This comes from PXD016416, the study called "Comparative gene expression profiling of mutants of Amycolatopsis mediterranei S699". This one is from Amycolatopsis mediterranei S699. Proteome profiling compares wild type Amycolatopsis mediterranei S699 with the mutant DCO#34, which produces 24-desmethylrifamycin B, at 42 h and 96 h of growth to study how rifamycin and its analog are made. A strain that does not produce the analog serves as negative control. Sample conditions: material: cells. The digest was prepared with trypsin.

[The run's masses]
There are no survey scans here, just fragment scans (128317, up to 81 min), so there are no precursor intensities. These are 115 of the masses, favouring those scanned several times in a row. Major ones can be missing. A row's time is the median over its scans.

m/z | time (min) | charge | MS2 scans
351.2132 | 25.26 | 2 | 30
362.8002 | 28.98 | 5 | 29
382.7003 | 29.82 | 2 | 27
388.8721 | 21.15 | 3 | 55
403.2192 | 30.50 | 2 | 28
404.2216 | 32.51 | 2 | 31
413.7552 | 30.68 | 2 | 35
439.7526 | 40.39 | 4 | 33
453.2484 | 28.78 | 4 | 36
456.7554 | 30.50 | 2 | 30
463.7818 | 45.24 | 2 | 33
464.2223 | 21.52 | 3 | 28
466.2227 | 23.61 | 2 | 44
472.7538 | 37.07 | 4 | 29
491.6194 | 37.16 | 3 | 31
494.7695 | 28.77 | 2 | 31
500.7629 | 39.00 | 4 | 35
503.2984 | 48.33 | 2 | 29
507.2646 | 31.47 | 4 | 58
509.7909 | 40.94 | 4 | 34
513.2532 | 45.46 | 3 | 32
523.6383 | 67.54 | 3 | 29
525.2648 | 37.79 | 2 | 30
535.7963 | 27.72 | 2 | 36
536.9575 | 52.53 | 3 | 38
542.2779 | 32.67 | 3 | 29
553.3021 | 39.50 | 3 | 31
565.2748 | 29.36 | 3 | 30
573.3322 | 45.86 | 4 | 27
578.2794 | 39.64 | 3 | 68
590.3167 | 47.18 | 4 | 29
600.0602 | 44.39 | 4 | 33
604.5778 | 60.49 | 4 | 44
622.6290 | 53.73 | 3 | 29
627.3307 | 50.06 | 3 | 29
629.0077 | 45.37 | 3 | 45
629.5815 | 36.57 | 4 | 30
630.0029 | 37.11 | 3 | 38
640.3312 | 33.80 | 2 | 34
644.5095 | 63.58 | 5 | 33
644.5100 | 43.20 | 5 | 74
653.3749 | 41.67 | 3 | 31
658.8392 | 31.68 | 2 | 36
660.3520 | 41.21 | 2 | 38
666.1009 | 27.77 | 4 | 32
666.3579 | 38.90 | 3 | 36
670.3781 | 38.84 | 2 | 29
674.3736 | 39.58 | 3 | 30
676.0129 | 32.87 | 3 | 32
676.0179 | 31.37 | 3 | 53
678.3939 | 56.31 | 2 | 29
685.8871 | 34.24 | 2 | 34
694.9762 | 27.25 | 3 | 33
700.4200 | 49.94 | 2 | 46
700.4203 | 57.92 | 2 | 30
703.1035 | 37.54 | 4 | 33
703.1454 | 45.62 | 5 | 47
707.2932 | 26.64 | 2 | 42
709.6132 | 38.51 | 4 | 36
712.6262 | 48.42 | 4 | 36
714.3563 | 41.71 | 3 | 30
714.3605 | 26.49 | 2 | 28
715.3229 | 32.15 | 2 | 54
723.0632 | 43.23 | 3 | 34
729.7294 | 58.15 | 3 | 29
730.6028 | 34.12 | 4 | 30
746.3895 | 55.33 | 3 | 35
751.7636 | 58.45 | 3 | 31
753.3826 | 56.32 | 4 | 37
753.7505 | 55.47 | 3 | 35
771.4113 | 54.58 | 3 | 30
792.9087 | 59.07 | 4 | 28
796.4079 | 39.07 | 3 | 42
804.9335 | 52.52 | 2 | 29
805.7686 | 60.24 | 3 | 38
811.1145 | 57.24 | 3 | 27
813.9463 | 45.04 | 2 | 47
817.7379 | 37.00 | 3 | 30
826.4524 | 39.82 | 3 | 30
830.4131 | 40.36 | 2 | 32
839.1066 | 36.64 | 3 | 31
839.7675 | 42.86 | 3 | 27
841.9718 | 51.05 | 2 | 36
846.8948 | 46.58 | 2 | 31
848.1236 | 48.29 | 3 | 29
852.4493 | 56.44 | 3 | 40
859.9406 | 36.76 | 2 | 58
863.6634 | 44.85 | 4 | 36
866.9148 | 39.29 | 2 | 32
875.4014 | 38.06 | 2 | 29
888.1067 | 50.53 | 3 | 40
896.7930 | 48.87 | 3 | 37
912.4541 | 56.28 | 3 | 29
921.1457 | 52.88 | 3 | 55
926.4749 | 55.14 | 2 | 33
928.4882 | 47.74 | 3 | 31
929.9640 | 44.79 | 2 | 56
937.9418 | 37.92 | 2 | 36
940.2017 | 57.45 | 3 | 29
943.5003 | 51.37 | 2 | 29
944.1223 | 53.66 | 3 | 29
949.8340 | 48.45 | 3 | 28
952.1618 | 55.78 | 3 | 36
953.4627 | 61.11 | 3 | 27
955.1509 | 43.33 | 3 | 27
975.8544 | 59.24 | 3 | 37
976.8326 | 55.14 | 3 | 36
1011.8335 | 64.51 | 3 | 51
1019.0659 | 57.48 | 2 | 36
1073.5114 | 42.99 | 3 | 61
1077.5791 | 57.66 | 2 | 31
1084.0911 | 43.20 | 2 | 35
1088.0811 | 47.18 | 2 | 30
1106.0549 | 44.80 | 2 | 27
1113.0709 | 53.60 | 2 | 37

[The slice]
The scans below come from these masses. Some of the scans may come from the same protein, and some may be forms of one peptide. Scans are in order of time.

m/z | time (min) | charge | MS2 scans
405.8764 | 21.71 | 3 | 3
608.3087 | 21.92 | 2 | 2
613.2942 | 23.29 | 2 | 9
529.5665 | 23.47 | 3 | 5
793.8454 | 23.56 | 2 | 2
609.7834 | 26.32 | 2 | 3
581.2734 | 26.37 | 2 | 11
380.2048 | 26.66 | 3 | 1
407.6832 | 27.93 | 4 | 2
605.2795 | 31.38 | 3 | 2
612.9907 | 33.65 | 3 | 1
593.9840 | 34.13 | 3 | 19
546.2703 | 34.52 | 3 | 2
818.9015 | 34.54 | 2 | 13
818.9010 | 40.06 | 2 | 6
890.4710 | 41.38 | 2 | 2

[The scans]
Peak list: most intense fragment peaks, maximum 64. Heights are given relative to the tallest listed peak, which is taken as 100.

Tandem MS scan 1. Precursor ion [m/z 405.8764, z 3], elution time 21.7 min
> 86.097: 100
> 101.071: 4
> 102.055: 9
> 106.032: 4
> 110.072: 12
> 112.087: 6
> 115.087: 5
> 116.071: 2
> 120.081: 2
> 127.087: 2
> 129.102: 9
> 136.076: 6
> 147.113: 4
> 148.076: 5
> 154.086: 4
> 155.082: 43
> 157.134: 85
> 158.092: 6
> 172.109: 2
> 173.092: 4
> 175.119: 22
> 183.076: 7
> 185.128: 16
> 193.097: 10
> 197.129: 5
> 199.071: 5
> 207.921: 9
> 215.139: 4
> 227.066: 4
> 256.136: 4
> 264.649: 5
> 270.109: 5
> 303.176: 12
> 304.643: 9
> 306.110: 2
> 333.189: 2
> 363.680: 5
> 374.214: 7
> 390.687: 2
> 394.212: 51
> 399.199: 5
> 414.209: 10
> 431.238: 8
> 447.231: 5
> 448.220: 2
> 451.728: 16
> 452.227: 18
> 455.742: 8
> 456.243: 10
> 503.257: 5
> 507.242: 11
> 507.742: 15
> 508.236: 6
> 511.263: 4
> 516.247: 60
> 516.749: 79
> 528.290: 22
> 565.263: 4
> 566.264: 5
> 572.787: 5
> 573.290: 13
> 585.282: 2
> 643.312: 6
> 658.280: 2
Peptide call: AIEDGRAEQAR
Match probability: 0.90
Matched peaks: {"86.10": "imm L/I", "101.07": "imm Q", "102.06": "imm E", "112.09": "imm R-NH3", "157.13": "a2", "158.09": "y1-NH3", "175.12": "y1", "185.13": "b2", "374.21": "y3", "394.21": "y7^2", "414.21": "int. GRAE", "451.73": "y8^2", "452.23": "y8^2+i", "503.26": "y4", "507.24": "y9-H2O^2", "516.25": "y9^2", "572.79": "y10^2"}

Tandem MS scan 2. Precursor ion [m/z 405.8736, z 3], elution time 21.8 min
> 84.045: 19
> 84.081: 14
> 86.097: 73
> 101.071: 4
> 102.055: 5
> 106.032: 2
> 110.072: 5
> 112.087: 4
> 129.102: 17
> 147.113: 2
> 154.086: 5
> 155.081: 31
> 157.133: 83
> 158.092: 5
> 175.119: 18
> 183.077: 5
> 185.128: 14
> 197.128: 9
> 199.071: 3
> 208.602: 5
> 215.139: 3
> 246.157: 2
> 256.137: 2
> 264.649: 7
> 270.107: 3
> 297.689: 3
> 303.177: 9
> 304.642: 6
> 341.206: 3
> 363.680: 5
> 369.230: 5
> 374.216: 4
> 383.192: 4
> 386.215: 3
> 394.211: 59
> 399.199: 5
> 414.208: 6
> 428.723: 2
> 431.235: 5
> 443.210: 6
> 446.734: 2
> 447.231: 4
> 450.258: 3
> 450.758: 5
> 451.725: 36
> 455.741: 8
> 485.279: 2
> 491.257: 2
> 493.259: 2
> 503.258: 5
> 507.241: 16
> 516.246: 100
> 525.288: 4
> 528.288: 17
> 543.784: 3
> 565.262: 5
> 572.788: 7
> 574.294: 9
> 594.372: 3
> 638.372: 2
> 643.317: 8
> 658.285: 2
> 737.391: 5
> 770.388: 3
Same precursor as scan 1 and at about the same time. The peaks in common include that scan's b2, y1, y3, y4, y7^2, y8^2, y9^2 and y10^2.
Peptide call: AIEDGRAEQAR
Match probability: 0.99
Matched peaks: {"84.05": "imm E-H2O", "86.10": "imm L/I", "101.07": "imm Q", "102.06": "imm E", "112.09": "imm R-NH3", "157.13": "a2", "158.09": "y1-NH3", "175.12": "y1", "185.13": "b2", "246.16": "y2", "374.22": "y3", "394.21": "y7^2", "414.21": "int. GRAE", "443.21": "y8-NH3^2", "451.73": "y8^2", "503.26": "y4", "507.24": "y9-H2O^2", "516.25": "y9^2", "572.79": "y10^2", "574.29": "y5", "770.39": "y7-NH3"}

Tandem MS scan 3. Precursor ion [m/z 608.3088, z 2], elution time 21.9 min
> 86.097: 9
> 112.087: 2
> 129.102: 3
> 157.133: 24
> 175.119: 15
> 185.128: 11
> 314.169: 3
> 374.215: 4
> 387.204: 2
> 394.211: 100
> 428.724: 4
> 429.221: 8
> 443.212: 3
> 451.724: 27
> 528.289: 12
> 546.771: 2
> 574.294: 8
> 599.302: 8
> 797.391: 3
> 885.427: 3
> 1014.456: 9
The same neutral mass as scan 2, at another charge and at about the same time. Shared peaks include scan 2's b2, y1, y3, y5, y7^2 and y8^2.
Peptide call: AIEDGRAEQAR
Match probability: 0.99
Matched peaks: {"86.10": "imm L/I", "112.09": "imm R-NH3", "157.13": "a2", "175.12": "y1", "185.13": "b2", "314.17": "b3", "374.22": "y3", "394.21": "y7^2", "443.21": "y8-NH3^2", "451.72": "y8^2", "574.29": "y5", "599.30": "precursor-H2O^2", "885.43": "y8-NH3", "1014.46": "y9-NH3"}

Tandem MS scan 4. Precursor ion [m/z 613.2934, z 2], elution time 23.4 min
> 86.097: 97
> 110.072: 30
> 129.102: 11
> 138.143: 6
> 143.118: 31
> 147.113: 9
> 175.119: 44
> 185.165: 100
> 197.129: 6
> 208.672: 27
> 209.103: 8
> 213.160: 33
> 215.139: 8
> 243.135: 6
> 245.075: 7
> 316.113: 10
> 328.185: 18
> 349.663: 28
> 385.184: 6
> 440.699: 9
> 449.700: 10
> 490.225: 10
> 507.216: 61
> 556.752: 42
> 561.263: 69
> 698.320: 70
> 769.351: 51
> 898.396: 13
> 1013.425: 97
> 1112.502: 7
Peptide call: IVDEAHAEADR
Match probability: 0.99
Matched peaks: {"86.10": "imm L/I", "110.07": "imm H", "175.12": "y1", "185.17": "a2", "209.10": "int. AH", "213.16": "b2", "245.08": "int. DE", "316.11": "int. DEA", "328.19": "b3", "349.66": "y6^2", "385.18": "y7^2", "440.70": "y8-H2O^2", "449.70": "y8^2", "490.23": "y4", "507.22": "y9^2", "556.75": "y10^2", "561.26": "y5", "698.32": "y6", "769.35": "y7", "898.40": "y8", "1013.43": "y9", "1112.50": "y10"}

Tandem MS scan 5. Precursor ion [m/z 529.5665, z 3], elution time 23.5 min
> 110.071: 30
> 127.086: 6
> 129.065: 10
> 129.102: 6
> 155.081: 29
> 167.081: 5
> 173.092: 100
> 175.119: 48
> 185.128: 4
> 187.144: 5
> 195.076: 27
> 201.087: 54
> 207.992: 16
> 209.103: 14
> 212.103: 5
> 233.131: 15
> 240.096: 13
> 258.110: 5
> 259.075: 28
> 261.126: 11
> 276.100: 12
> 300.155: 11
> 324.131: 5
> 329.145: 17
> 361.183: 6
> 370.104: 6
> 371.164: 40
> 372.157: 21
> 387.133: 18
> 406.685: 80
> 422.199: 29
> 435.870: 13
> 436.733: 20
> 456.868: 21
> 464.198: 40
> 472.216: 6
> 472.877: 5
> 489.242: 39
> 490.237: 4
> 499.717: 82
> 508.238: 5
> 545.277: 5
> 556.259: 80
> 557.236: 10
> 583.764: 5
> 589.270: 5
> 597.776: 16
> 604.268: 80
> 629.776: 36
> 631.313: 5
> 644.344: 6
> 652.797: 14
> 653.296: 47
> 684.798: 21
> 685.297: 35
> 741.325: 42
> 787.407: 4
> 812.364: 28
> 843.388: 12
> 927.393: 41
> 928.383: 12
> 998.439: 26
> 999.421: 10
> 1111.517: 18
Peptide call: AEQM[+15.9949]LADAHDQADR
Match probability: 0.99
Matched peaks: {"110.07": "imm H", "173.09": "a2", "175.12": "y1", "185.13": "int. LA", "201.09": "b2", "209.10": "int. AH", "233.13": "int. M[+15.9949]L-CO", "240.10": "int. EQ-H2O", "258.11": "int. EQ", "261.13": "int. M[+15.9949]L", "276.10": "int. QM[+15.9949]", "300.16": "int. LAD", "324.13": "int. DAH", "329.15": "b3", "361.18": "y3", "371.16": "y6^2", "406.69": "y7^2", "464.20": "y8^2", "472.22": "y4-NH3", "489.24": "y4", "499.72": "y9^2", "556.26": "y10^2", "589.27": "b5", "597.78": "y11-CH4SO^2", "604.27": "y5", "629.78": "y11^2", "684.80": "y12-H2O^2", "685.30": "y12-NH3^2", "741.33": "y6", "812.36": "y7", "927.39": "y8", "1111.52": "y10"}

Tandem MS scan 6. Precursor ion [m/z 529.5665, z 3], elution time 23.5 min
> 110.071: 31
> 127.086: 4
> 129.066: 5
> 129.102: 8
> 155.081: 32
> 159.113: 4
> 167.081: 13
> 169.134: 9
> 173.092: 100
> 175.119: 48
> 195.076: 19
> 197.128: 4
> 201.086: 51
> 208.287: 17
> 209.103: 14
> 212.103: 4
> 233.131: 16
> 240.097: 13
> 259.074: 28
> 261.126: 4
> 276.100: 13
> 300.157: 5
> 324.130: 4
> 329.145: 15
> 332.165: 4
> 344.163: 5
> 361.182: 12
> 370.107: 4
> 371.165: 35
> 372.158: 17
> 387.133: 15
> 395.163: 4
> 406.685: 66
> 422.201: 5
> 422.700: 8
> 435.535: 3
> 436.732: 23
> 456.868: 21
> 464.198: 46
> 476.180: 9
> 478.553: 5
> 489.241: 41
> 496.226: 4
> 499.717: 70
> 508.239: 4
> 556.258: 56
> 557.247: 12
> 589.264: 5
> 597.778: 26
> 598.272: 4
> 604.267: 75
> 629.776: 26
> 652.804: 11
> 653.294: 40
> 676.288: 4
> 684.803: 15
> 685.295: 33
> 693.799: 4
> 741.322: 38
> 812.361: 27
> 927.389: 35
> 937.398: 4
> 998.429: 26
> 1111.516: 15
Same precursor as scan 5 and at about the same time. Recurring here: that scan's y7, y7^2, y8, y8^2, y9^2, y10, y10^2 and y11^2.
Peptide call: AEQM[+15.9949]LADAHDQADR
Match probability: 0.99
Matched peaks: {"110.07": "imm H", "173.09": "a2", "175.12": "y1", "201.09": "b2", "209.10": "int. AH", "233.13": "int. M[+15.9949]L-CO", "261.13": "int. M[+15.9949]L", "276.10": "int. QM[+15.9949]", "300.16": "int. LAD", "324.13": "int. DAH", "329.15": "b3", "332.17": "int. M[+15.9949]LA", "361.18": "y3", "371.17": "y6^2", "406.69": "y7^2", "464.20": "y8^2", "476.18": "b4", "489.24": "y4", "499.72": "y9^2", "556.26": "y10^2", "589.26": "b5", "597.78": "y11-CH4SO^2", "604.27": "y5", "629.78": "y11^2", "684.80": "y12-H2O^2", "685.30": "y12-NH3^2", "693.80": "y12^2", "741.32": "y6", "812.36": "y7", "927.39": "y8", "998.43": "y9", "1111.52": "y10"}

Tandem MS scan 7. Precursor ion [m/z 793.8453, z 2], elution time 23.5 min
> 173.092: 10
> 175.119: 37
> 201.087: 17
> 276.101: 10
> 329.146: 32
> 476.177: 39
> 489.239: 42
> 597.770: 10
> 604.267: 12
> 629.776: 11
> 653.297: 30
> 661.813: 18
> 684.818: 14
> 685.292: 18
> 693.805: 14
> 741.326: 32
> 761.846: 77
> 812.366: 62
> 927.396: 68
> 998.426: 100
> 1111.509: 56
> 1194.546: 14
Same neutral mass as scan 5, in a different charge state and at about the same time. Recurring here: that scan's y1, y4, y5, y6, y7, y8, y10 and y11^2.
Peptide call: AEQM[+15.9949]LADAHDQADR
Match probability: 0.99
Matched peaks: {"173.09": "a2", "175.12": "y1", "201.09": "b2", "276.10": "int. QM[+15.9949]", "329.15": "b3", "476.18": "b4", "489.24": "y4", "604.27": "y5", "629.78": "y11^2", "685.29": "y12-NH3^2", "693.81": "y12^2", "741.33": "y6", "761.85": "precursor-CH4SO^2", "812.37": "y7", "927.40": "y8", "998.43": "y9", "1111.51": "y10", "1194.55": "y11-CH4SO"}

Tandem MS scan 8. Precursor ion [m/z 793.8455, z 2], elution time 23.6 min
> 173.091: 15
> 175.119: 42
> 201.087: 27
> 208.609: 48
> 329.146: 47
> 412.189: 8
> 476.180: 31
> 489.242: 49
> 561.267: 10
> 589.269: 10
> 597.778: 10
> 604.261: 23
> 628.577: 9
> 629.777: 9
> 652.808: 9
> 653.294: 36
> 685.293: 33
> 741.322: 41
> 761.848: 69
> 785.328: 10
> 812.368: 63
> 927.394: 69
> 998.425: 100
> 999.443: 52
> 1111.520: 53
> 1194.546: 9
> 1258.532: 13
Same precursor as scan 7 and at about the same time. The peaks in common include that scan's y4, y5, y6, y7, y8, y9, y10 and y11^2.
Peptide call: AEQM[+15.9949]LADAHDQADR
Match probability: 0.99
Matched peaks: {"173.09": "a2", "175.12": "y1", "201.09": "b2", "329.15": "b3", "476.18": "b4", "489.24": "y4", "561.27": "a5", "589.27": "b5", "597.78": "y11-CH4SO^2", "604.26": "y5", "629.78": "y11^2", "685.29": "y12-NH3^2", "741.32": "y6", "761.85": "precursor-CH4SO^2", "785.33": "precursor-NH3^2", "812.37": "y7", "927.39": "y8", "998.43": "y9", "1111.52": "y10", "1194.55": "y11-CH4SO", "1258.53": "y11"}

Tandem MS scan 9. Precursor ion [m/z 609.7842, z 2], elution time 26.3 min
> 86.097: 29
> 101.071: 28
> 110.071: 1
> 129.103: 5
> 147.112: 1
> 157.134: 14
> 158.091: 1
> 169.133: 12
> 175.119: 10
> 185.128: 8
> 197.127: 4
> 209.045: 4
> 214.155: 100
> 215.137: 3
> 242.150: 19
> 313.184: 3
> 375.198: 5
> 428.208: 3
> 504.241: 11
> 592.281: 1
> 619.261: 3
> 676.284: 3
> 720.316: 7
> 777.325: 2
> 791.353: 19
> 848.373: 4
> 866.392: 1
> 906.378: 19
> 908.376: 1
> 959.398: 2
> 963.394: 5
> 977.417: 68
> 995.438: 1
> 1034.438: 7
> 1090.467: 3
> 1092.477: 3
Peptide call: [+57.0215]-AIADATDEAER
Match probability: 0.55
Matched peaks: {"86.10": "imm L/I", "101.07": "a1", "157.13": "int. IA-CO", "158.09": "y1-NH3", "175.12": "y1", "185.13": "int. IA", "214.16": "a2", "242.15": "b2", "313.18": "b3", "375.20": "y3", "504.24": "y4", "619.26": "y5", "720.32": "y6", "791.35": "y7", "906.38": "y8", "959.40": "y9-H2O", "977.42": "y9"}

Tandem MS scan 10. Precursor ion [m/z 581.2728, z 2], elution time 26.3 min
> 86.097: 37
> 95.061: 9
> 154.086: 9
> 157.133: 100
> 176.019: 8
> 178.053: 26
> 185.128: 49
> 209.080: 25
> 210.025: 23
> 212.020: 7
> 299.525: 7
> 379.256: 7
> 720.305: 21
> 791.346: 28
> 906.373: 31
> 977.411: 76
Peptide call: AIADATDEAER
Match probability: 0.90
Matched peaks: {"86.10": "imm L/I", "157.13": "a2", "185.13": "b2", "720.31": "y6", "791.35": "y7", "906.37": "y8", "977.41": "y9"}

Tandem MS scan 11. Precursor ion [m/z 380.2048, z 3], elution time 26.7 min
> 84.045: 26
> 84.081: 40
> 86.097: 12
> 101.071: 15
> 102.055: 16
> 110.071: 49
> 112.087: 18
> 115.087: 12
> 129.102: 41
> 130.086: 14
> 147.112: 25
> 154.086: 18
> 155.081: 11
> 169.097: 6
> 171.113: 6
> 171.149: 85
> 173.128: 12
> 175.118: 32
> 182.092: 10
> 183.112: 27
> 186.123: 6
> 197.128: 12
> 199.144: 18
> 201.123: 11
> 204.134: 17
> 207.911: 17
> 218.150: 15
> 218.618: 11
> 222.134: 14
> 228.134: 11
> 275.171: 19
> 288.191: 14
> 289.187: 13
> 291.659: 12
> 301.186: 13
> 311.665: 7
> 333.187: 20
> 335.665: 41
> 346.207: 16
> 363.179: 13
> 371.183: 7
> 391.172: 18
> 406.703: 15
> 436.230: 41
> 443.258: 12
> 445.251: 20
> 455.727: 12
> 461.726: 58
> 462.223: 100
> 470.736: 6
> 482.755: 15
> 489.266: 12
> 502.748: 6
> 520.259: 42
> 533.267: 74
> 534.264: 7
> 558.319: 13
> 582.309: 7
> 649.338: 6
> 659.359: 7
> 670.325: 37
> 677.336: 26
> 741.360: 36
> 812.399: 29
Peptide call: VVQAAHAESAR
Match probability: 0.99
Matched peaks: {"84.05": "imm E-H2O", "101.07": "imm Q", "102.06": "imm E", "110.07": "imm H", "112.09": "imm R-NH3", "171.15": "a2", "175.12": "y1", "199.14": "b2", "228.13": "int. VQ", "333.19": "y3", "335.67": "y6^2", "371.18": "y7^2", "406.70": "y8^2", "461.73": "y9-H2O^2", "462.22": "y4", "470.74": "y9^2", "520.26": "y10^2", "533.27": "y5", "659.36": "b7-H2O", "670.33": "y6", "741.36": "y7", "812.40": "y8"}

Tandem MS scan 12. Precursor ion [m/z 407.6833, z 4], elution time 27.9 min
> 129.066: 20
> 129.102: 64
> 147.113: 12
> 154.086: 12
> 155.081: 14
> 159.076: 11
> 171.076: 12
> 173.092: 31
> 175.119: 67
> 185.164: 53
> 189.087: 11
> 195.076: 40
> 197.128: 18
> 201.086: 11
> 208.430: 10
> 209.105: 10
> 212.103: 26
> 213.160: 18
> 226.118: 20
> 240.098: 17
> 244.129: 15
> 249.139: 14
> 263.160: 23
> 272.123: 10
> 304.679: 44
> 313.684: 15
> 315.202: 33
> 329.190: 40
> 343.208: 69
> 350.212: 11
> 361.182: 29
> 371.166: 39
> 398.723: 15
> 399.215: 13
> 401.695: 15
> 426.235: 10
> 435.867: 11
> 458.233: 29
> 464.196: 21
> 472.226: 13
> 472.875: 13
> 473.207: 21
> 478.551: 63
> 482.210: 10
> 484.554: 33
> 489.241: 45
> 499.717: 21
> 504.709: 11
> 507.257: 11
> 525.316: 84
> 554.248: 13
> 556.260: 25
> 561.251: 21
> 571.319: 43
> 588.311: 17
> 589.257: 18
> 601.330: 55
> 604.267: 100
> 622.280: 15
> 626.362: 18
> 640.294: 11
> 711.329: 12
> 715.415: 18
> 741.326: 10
Peptide call: AEQM[+57.0215]LADAHDQADR
Match probability: 0.40
Could also be: [+57.0215]-AEQMLADAHDQADR (prob. 0.15); AE[+57.0215]QMLADAHDQADR (prob. 0.15)
Positional isomers that this scan does not fully resolve.
Matched peaks under the best match: {"173.09": "a2", "175.12": "y1", "201.09": "b2", "361.18": "y3", "371.17": "y6^2", "464.20": "y8^2", "489.24": "y4", "499.72": "y9^2", "556.26": "y10^2", "604.27": "y5", "741.33": "y6"}

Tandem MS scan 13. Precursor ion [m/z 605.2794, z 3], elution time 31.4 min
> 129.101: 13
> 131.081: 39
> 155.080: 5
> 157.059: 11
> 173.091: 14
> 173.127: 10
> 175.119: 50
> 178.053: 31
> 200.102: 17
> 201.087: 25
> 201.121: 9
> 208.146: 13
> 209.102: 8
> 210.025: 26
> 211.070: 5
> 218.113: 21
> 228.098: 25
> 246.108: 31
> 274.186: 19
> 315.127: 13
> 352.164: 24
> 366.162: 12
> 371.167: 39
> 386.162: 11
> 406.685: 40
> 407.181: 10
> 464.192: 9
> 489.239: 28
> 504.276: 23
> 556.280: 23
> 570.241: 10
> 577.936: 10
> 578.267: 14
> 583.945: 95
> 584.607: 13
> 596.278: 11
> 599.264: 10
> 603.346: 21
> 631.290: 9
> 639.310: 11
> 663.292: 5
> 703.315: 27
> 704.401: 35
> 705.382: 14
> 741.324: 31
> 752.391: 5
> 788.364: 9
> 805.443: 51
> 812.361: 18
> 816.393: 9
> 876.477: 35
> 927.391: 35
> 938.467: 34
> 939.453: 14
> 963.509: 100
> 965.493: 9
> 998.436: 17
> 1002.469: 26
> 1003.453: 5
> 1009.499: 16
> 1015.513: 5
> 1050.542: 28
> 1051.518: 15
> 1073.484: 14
Against scan 5, this peptide measures about 227.14 Da heavier. Recurring here: that scan's y1, y4, y6, y6^2, y7, y7^2, y8 and y8^2. Moved by the same mass: scan 5's b3 to 556.28 (b5 here), b5 to 816.39 (b7 here).
Peptide call: ARAEQM[+15.9949]LADAHDQADR
Match probability: 0.99
Matched peaks: {"175.12": "y1", "315.13": "int. DQA", "352.16": "b6^2", "371.17": "y6^2", "406.69": "y7^2", "464.19": "y8^2", "489.24": "y4", "556.28": "b5", "583.95": "precursor-CH4SO^3", "663.29": "b12^2", "703.32": "b6", "741.32": "y6", "812.36": "y7", "816.39": "b7", "927.39": "y8", "938.47": "b9-CH4SO", "998.44": "y9", "1002.47": "b9", "1009.50": "b10-CH4SO", "1073.48": "b10"}

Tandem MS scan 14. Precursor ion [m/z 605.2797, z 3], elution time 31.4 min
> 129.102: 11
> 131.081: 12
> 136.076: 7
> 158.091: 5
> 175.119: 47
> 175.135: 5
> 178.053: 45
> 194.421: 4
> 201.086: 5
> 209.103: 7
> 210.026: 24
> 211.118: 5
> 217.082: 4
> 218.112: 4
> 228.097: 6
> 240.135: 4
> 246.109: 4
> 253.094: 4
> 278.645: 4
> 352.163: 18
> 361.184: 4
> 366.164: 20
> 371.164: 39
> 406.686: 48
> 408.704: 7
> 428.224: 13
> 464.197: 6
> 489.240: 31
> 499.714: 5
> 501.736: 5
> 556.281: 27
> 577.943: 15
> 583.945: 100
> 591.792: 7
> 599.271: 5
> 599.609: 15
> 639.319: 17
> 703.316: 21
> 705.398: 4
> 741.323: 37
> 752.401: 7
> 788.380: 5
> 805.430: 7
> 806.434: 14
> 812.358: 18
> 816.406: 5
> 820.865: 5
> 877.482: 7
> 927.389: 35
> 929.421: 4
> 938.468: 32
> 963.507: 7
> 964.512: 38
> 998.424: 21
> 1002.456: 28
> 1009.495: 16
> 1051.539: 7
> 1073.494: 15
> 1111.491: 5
Same precursor as scan 13 and at about the same time. The peaks in common include scan 13's y4, y6, y6^2, y7, y7^2, y8, y8^2 and y9.
Peptide call: ARAEQM[+15.9949]LADAHDQADR
Match probability: 0.99
Matched peaks: {"158.09": "y1-NH3", "175.12": "y1", "201.09": "int. AE", "209.10": "int. AH", "211.12": "b2-NH3", "253.09": "int. HD", "278.65": "b5^2", "352.16": "b6^2", "361.18": "y3", "371.16": "y6^2", "406.69": "y7^2", "408.70": "b7^2", "428.22": "b4", "464.20": "y8^2", "489.24": "y4", "499.71": "y9^2", "501.74": "b9^2", "556.28": "b5", "583.95": "precursor-CH4SO^3", "599.27": "precursor-H2O^3", "599.61": "precursor-NH3^3", "639.32": "b6-CH4SO", "703.32": "b6", "741.32": "y6", "752.40": "b7-CH4SO", "812.36": "y7", "816.41": "b7", "927.39": "y8", "938.47": "b9-CH4SO", "998.42": "y9", "1002.46": "b9", "1073.49": "b10", "1111.49": "y10"}

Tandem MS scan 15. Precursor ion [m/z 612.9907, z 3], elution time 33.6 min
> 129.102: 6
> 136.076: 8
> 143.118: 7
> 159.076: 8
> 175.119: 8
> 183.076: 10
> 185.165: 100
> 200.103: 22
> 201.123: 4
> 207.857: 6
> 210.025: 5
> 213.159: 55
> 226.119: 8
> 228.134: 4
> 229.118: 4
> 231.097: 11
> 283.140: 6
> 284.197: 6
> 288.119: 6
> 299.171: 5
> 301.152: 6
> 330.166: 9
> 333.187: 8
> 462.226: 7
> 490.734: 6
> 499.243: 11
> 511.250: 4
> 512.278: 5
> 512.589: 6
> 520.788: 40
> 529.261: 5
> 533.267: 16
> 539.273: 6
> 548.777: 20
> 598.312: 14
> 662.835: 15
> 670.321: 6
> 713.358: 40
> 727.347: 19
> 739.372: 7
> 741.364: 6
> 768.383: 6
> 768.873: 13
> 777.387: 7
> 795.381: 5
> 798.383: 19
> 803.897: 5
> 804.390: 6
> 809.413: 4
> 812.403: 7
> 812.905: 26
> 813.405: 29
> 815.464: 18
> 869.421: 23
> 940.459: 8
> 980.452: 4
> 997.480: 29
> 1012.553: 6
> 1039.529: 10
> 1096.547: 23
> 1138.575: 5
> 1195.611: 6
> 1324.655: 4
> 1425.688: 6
Against scan 11, the neutral mass is about 698.36 Da heavier. Shared peaks include that scan's y1, y3, y4 and y5.
Peptide call: LVAQTEVVQAAH[+57.0215]AESAR
Match probability: 0.75
Matched peaks: {"159.08": "int. SA", "175.12": "y1", "185.17": "a2", "200.10": "int. AQ", "201.12": "int. EV-CO", "213.16": "b2", "228.13": "int. VQ", "229.12": "int. EV", "231.10": "int. TE", "283.14": "int. AQT-H2O", "284.20": "b3", "288.12": "int. AES", "299.17": "int. VAQ", "301.15": "int. AQT", "330.17": "int. TEV", "333.19": "y3", "462.23": "y4", "490.73": "y9-NH3^2", "499.24": "y9^2", "533.27": "y5", "548.78": "y10^2", "598.31": "y11^2", "662.84": "y12^2", "713.36": "y13^2", "727.35": "y6", "768.38": "y14-H2O^2", "768.87": "y14-NH3^2", "777.39": "y14^2", "798.38": "y7", "803.90": "y15-H2O^2", "804.39": "y15-NH3^2", "812.91": "y15^2", "813.41": "y15^2+i", "869.42": "y8", "980.45": "y9-NH3", "997.48": "y9", "1096.55": "y10", "1195.61": "y11", "1324.66": "y12"}

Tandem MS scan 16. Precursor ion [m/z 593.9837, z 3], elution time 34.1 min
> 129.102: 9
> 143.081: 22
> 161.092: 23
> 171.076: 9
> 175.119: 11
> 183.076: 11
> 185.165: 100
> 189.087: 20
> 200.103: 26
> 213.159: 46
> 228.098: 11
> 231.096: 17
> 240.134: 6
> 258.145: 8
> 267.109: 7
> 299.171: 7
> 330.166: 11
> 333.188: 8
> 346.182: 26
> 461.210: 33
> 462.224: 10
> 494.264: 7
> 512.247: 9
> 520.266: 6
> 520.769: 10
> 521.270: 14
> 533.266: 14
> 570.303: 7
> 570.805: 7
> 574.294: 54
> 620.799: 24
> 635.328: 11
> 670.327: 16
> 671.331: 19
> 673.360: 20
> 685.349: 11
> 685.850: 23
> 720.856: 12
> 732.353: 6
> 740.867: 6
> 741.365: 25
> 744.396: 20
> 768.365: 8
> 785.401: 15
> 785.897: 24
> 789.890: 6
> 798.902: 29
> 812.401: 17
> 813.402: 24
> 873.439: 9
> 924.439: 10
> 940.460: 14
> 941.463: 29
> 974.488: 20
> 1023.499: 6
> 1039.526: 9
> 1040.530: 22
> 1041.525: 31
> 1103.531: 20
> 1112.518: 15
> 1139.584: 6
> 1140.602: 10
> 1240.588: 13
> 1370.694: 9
Compared with scan 11, this peptide measures about 641.34 Da heavier. Shared peaks include that scan's y1, y3, y5, y6, y7, y8 and y10^2.
Peptide call: LVAQTEVVQAAHAESAR
Match probability: 0.99
Matched peaks: {"175.12": "y1", "185.17": "a2", "213.16": "b2", "299.17": "int. VAQ", "330.17": "int. TEV", "333.19": "y3", "520.27": "y10^2", "533.27": "y5", "670.33": "y6", "741.37": "y7", "812.40": "y8", "940.46": "y9", "1039.53": "y10"}

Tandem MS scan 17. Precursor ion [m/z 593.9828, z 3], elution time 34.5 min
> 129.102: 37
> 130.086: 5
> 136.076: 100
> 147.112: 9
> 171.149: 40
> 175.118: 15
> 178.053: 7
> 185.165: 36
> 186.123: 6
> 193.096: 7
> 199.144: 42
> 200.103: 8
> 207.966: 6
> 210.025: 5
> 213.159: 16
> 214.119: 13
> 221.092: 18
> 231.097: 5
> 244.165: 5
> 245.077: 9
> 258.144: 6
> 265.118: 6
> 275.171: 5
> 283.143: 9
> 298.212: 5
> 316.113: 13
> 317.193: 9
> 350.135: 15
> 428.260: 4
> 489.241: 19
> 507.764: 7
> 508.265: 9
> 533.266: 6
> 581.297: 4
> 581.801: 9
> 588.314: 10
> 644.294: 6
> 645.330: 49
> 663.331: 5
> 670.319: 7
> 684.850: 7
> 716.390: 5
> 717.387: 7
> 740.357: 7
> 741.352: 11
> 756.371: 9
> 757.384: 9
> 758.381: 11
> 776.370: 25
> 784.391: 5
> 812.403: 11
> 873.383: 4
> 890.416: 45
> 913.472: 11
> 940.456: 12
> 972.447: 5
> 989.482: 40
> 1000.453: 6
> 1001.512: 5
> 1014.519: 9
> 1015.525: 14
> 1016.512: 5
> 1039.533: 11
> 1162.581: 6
Same precursor as scan 16 and at about the same time. Shared peaks include scan 16's b2, y1, y5, y6, y7, y8, y9 and y10.
Peptide call: LVAQTEVVQAAHAESAR
Match probability: 0.99
Matched peaks: {"175.12": "y1", "185.17": "a2", "213.16": "b2", "533.27": "y5", "588.31": "precursor-NH3^3", "670.32": "y6", "684.85": "y13^2", "740.36": "y14-NH3^2", "741.35": "y7", "784.39": "y15^2", "812.40": "y8", "940.46": "y9", "1039.53": "y10"}

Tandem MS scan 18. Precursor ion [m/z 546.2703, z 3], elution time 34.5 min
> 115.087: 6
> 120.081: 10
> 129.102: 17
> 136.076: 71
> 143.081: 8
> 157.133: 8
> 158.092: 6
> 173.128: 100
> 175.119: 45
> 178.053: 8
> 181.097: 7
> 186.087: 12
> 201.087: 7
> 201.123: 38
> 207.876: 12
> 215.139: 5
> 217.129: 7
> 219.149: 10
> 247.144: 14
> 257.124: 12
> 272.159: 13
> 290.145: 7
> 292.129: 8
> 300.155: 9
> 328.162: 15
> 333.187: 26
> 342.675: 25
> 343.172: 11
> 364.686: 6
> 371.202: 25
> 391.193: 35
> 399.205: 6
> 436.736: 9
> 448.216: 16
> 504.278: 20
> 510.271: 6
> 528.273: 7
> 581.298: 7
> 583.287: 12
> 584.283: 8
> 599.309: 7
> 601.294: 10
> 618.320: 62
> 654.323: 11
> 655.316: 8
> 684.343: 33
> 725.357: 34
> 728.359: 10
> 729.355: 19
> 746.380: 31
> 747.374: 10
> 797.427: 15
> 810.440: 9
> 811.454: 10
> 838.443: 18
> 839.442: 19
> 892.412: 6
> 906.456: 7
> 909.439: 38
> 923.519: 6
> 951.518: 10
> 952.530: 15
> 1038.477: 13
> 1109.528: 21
Peptide call: TVAAGQAEYQNLTDR
Match probability: 0.99
Matched peaks: {"115.09": "int. AA-CO", "136.08": "imm Y", "143.08": "int. AA", "158.09": "y1-NH3", "173.13": "a2", "175.12": "y1", "186.09": "int. GQ", "201.09": "int. AE", "201.12": "b2", "215.14": "int. LT", "257.12": "int. AGQ", "272.16": "b3", "290.15": "y2", "292.13": "int. YQ", "328.16": "int. AAGQ", "364.69": "y6-H2O^2", "391.19": "y3", "504.28": "y4", "510.27": "b6-H2O", "528.27": "b6", "581.30": "b7-H2O", "599.31": "b7", "601.29": "y5-NH3", "618.32": "y5", "728.36": "b8", "729.36": "y6-NH3", "746.38": "y6", "892.41": "y7-NH3", "909.44": "y7", "1038.48": "y8", "1109.53": "y9"}
Probable co-eluting peptide: RVDPDAAIIHVDGTR/3 at m/z 545.63, with y3 333.19, b3 371.20, y4 448.22, b6 654.32, y6 684.34, b7 725.36, y7 797.43, b8 838.44, b9 951.52

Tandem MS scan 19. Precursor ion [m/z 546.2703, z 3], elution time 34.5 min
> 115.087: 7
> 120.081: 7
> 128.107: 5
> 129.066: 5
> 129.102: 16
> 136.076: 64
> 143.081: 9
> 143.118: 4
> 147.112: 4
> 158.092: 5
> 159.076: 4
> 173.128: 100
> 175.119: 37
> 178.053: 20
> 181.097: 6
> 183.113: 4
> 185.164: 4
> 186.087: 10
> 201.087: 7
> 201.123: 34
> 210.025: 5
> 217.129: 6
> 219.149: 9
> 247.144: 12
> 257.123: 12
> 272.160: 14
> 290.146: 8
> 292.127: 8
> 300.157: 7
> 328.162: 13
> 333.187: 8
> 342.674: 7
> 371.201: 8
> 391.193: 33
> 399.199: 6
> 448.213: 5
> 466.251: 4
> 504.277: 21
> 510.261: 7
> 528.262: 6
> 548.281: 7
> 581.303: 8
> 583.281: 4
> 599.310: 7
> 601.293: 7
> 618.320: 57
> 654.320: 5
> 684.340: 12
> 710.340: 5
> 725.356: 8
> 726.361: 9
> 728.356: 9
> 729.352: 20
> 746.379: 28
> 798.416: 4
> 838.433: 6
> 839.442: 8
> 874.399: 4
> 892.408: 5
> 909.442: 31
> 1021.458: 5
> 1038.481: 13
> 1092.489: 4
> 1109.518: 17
The same precursor as scan 18 and at about the same time. Shared peaks include that scan's y2, y3, y4, y5, y6, y7, y8 and y9.
Peptide call: TVAAGQAEYQNLTDR
Match probability: 0.99
Matched peaks: {"115.09": "int. AA-CO", "129.07": "int. AG", "136.08": "imm Y", "143.08": "int. AA", "158.09": "y1-NH3", "173.13": "a2", "175.12": "y1", "183.11": "b2-H2O", "186.09": "int. GQ", "201.09": "int. AE", "201.12": "b2", "257.12": "int. AGQ", "272.16": "b3", "290.15": "y2", "292.13": "int. YQ", "328.16": "int. AAGQ", "391.19": "y3", "504.28": "y4", "510.26": "b6-H2O", "581.30": "b7-H2O", "599.31": "b7", "601.29": "y5-NH3", "618.32": "y5", "710.34": "b8-H2O", "728.36": "b8", "729.35": "y6-NH3", "746.38": "y6", "874.40": "b9-NH3", "892.41": "y7-NH3", "909.44": "y7", "1021.46": "y8-NH3", "1038.48": "y8", "1092.49": "y9-NH3", "1109.52": "y9"}
Probable co-eluting peptide: RVDPDAAIIHVDGTR/3 at m/z 545.63, with y3 333.19, b3 371.20, y4 448.21, b5 583.28, b6 654.32, y6 684.34, b7 725.36

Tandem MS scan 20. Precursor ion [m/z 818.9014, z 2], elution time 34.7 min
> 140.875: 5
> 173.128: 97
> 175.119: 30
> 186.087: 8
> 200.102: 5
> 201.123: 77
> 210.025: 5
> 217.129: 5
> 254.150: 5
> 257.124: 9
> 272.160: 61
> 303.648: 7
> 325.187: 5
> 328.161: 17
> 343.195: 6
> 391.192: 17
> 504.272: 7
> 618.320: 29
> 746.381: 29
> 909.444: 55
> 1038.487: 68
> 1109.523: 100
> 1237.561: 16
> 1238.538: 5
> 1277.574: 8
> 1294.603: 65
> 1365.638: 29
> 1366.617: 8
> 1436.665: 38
The same neutral mass as scan 18, in a different charge state and at about the same time. Shared peaks include that scan's y1, y3, y4, y5, y6, y7, y8 and y9.
Peptide call: TVAAGQAEYQNLTDR
Match probability: 0.99
Matched peaks: {"173.13": "a2", "175.12": "y1", "186.09": "int. GQ", "200.10": "int. QA", "201.12": "b2", "254.15": "b3-H2O", "257.12": "int. AGQ", "272.16": "b3", "325.19": "b4-H2O", "328.16": "int. AAGQ", "343.20": "b4", "391.19": "y3", "504.27": "y4", "618.32": "y5", "746.38": "y6", "909.44": "y7", "1038.49": "y8", "1109.52": "y9", "1277.57": "y11-NH3", "1294.60": "y11", "1365.64": "y12", "1436.67": "y13"}

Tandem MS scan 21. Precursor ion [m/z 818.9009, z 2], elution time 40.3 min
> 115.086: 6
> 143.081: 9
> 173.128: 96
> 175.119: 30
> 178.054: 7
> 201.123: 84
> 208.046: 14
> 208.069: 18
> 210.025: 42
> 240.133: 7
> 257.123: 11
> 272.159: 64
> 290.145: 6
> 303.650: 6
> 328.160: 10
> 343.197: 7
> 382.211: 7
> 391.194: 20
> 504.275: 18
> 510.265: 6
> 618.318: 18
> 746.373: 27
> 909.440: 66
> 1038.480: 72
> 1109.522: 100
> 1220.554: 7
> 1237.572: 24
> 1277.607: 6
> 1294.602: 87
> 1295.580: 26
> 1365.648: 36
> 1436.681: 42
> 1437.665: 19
Same precursor as scan 20, but 6 min later. Recurring here: scan 20's y5, y6, y7, y8, y9, y11, y12 and y13.
Peptide call: TVAAGQAEYQNLTDR
Match probability: 0.99
Matched peaks: {"115.09": "int. AA-CO", "143.08": "int. AA", "173.13": "a2", "175.12": "y1", "201.12": "b2", "257.12": "int. AGQ", "272.16": "b3", "290.15": "y2", "328.16": "int. AAGQ", "343.20": "b4", "382.21": "b5-H2O", "391.19": "y3", "504.28": "y4", "510.27": "b6-H2O", "618.32": "y5", "746.37": "y6", "909.44": "y7", "1038.48": "y8", "1109.52": "y9", "1220.55": "y10-NH3", "1237.57": "y10", "1294.60": "y11", "1365.65": "y12", "1436.68": "y13"}

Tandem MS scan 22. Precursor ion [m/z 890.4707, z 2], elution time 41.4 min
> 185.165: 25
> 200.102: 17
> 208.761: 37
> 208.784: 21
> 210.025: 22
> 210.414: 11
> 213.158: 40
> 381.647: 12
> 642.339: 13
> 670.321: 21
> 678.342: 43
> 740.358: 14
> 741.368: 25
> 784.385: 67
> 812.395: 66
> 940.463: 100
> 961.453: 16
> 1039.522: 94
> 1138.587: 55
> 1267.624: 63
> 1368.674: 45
The same neutral mass as scan 17, in a different charge state, but 7 min later. Recurring here: that scan's b2, y6, y7, y8, y9, y10 and y15^2.
Peptide call: LVAQTEVVQAAHAESAR
Match probability: 0.99
Matched peaks: {"185.17": "a2", "200.10": "int. AQ", "213.16": "b2", "642.34": "b6", "670.32": "y6", "740.36": "y14-NH3^2", "741.37": "y7", "784.39": "y15^2", "812.40": "y8", "940.46": "y9", "1039.52": "y10", "1138.59": "y11", "1267.62": "y12", "1368.67": "y13"}

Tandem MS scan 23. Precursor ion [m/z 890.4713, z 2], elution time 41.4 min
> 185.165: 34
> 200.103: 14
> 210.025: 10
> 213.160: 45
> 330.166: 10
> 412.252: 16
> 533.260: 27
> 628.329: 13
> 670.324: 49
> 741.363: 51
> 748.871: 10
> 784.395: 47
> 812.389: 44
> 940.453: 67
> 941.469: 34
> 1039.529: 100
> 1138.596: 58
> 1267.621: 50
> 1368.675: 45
The same precursor as scan 22 and at about the same time. The peaks in common include scan 22's y7, y8, y9, y10, y11, y12, y13 and y15^2.
Peptide call: LVAQTEVVQAAHAESAR
Match probability: 0.99
Matched peaks: {"185.17": "a2", "200.10": "int. AQ", "213.16": "b2", "330.17": "int. TEV", "412.25": "b4", "533.26": "y5", "670.32": "y6", "741.36": "y7", "748.87": "y14^2", "784.40": "y15^2", "812.39": "y8", "940.45": "y9", "1039.53": "y10", "1138.60": "y11", "1267.62": "y12", "1368.68": "y13"}

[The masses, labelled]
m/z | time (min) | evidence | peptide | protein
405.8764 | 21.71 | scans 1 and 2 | AIEDGRAEQAR | Cell division initiation protein (A0A9R0NTF3)
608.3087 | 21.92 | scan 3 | AIEDGRAEQAR | Cell division initiation protein (A0A9R0NTF3)
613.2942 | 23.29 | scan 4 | IVDEAHAEADR | Cell division initiation protein (A0A9R0NTF3)
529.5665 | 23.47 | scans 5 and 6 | AEQM[+15.9949]LADAHDQADR | Cell division initiation protein (A0A9R0NTF3)
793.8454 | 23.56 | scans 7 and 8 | AEQM[+15.9949]LADAHDQADR | Cell division initiation protein (A0A9R0NTF3)
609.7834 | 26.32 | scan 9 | [+57.0215]-AIADATDEAER (uncertain) | Cell division initiation protein (A0A9R0NTF3), if the peptide is right
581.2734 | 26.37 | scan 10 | AIADATDEAER | Cell division initiation protein (A0A9R0NTF3)
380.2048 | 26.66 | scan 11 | VVQAAHAESAR | Cell division initiation protein (A0A9R0NTF3)
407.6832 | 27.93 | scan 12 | AEQM[+57.0215]LADAHDQADR (only a guess) | Cell division initiation protein (A0A9R0NTF3), if the peptide is right
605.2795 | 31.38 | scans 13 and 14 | ARAEQM[+15.9949]LADAHDQADR | Cell division initiation protein (A0A9R0NTF3)
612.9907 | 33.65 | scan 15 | LVAQTEVVQAAH[+57.0215]AESAR (uncertain) | Cell division initiation protein (A0A9R0NTF3), if the peptide is right
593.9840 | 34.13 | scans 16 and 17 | LVAQTEVVQAAHAESAR | Cell division initiation protein (A0A9R0NTF3)
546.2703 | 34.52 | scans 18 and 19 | TVAAGQAEYQNLTDR | Cell division initiation protein (A0A9R0NTF3)
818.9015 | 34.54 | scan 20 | TVAAGQAEYQNLTDR | Cell division initiation protein (A0A9R0NTF3)
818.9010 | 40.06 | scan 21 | TVAAGQAEYQNLTDR | Cell division initiation protein (A0A9R0NTF3)
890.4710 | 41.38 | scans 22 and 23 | LVAQTEVVQAAHAESAR | Cell division initiation protein (A0A9R0NTF3)

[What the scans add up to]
- Scans 1, 2, 3, 4, 5, 6, 7, 8, 10, 11, 13, 14, 16, 17, 18, 19, 20, 21, 22 and 23: 8 peptides of Cell division initiation protein (RAM_09100, A0A9R0NTF3). These scans cover residues 84-94, 101-131 and 150-188 of its 242 residues. Scans 9, 12 and 15 may belong here too.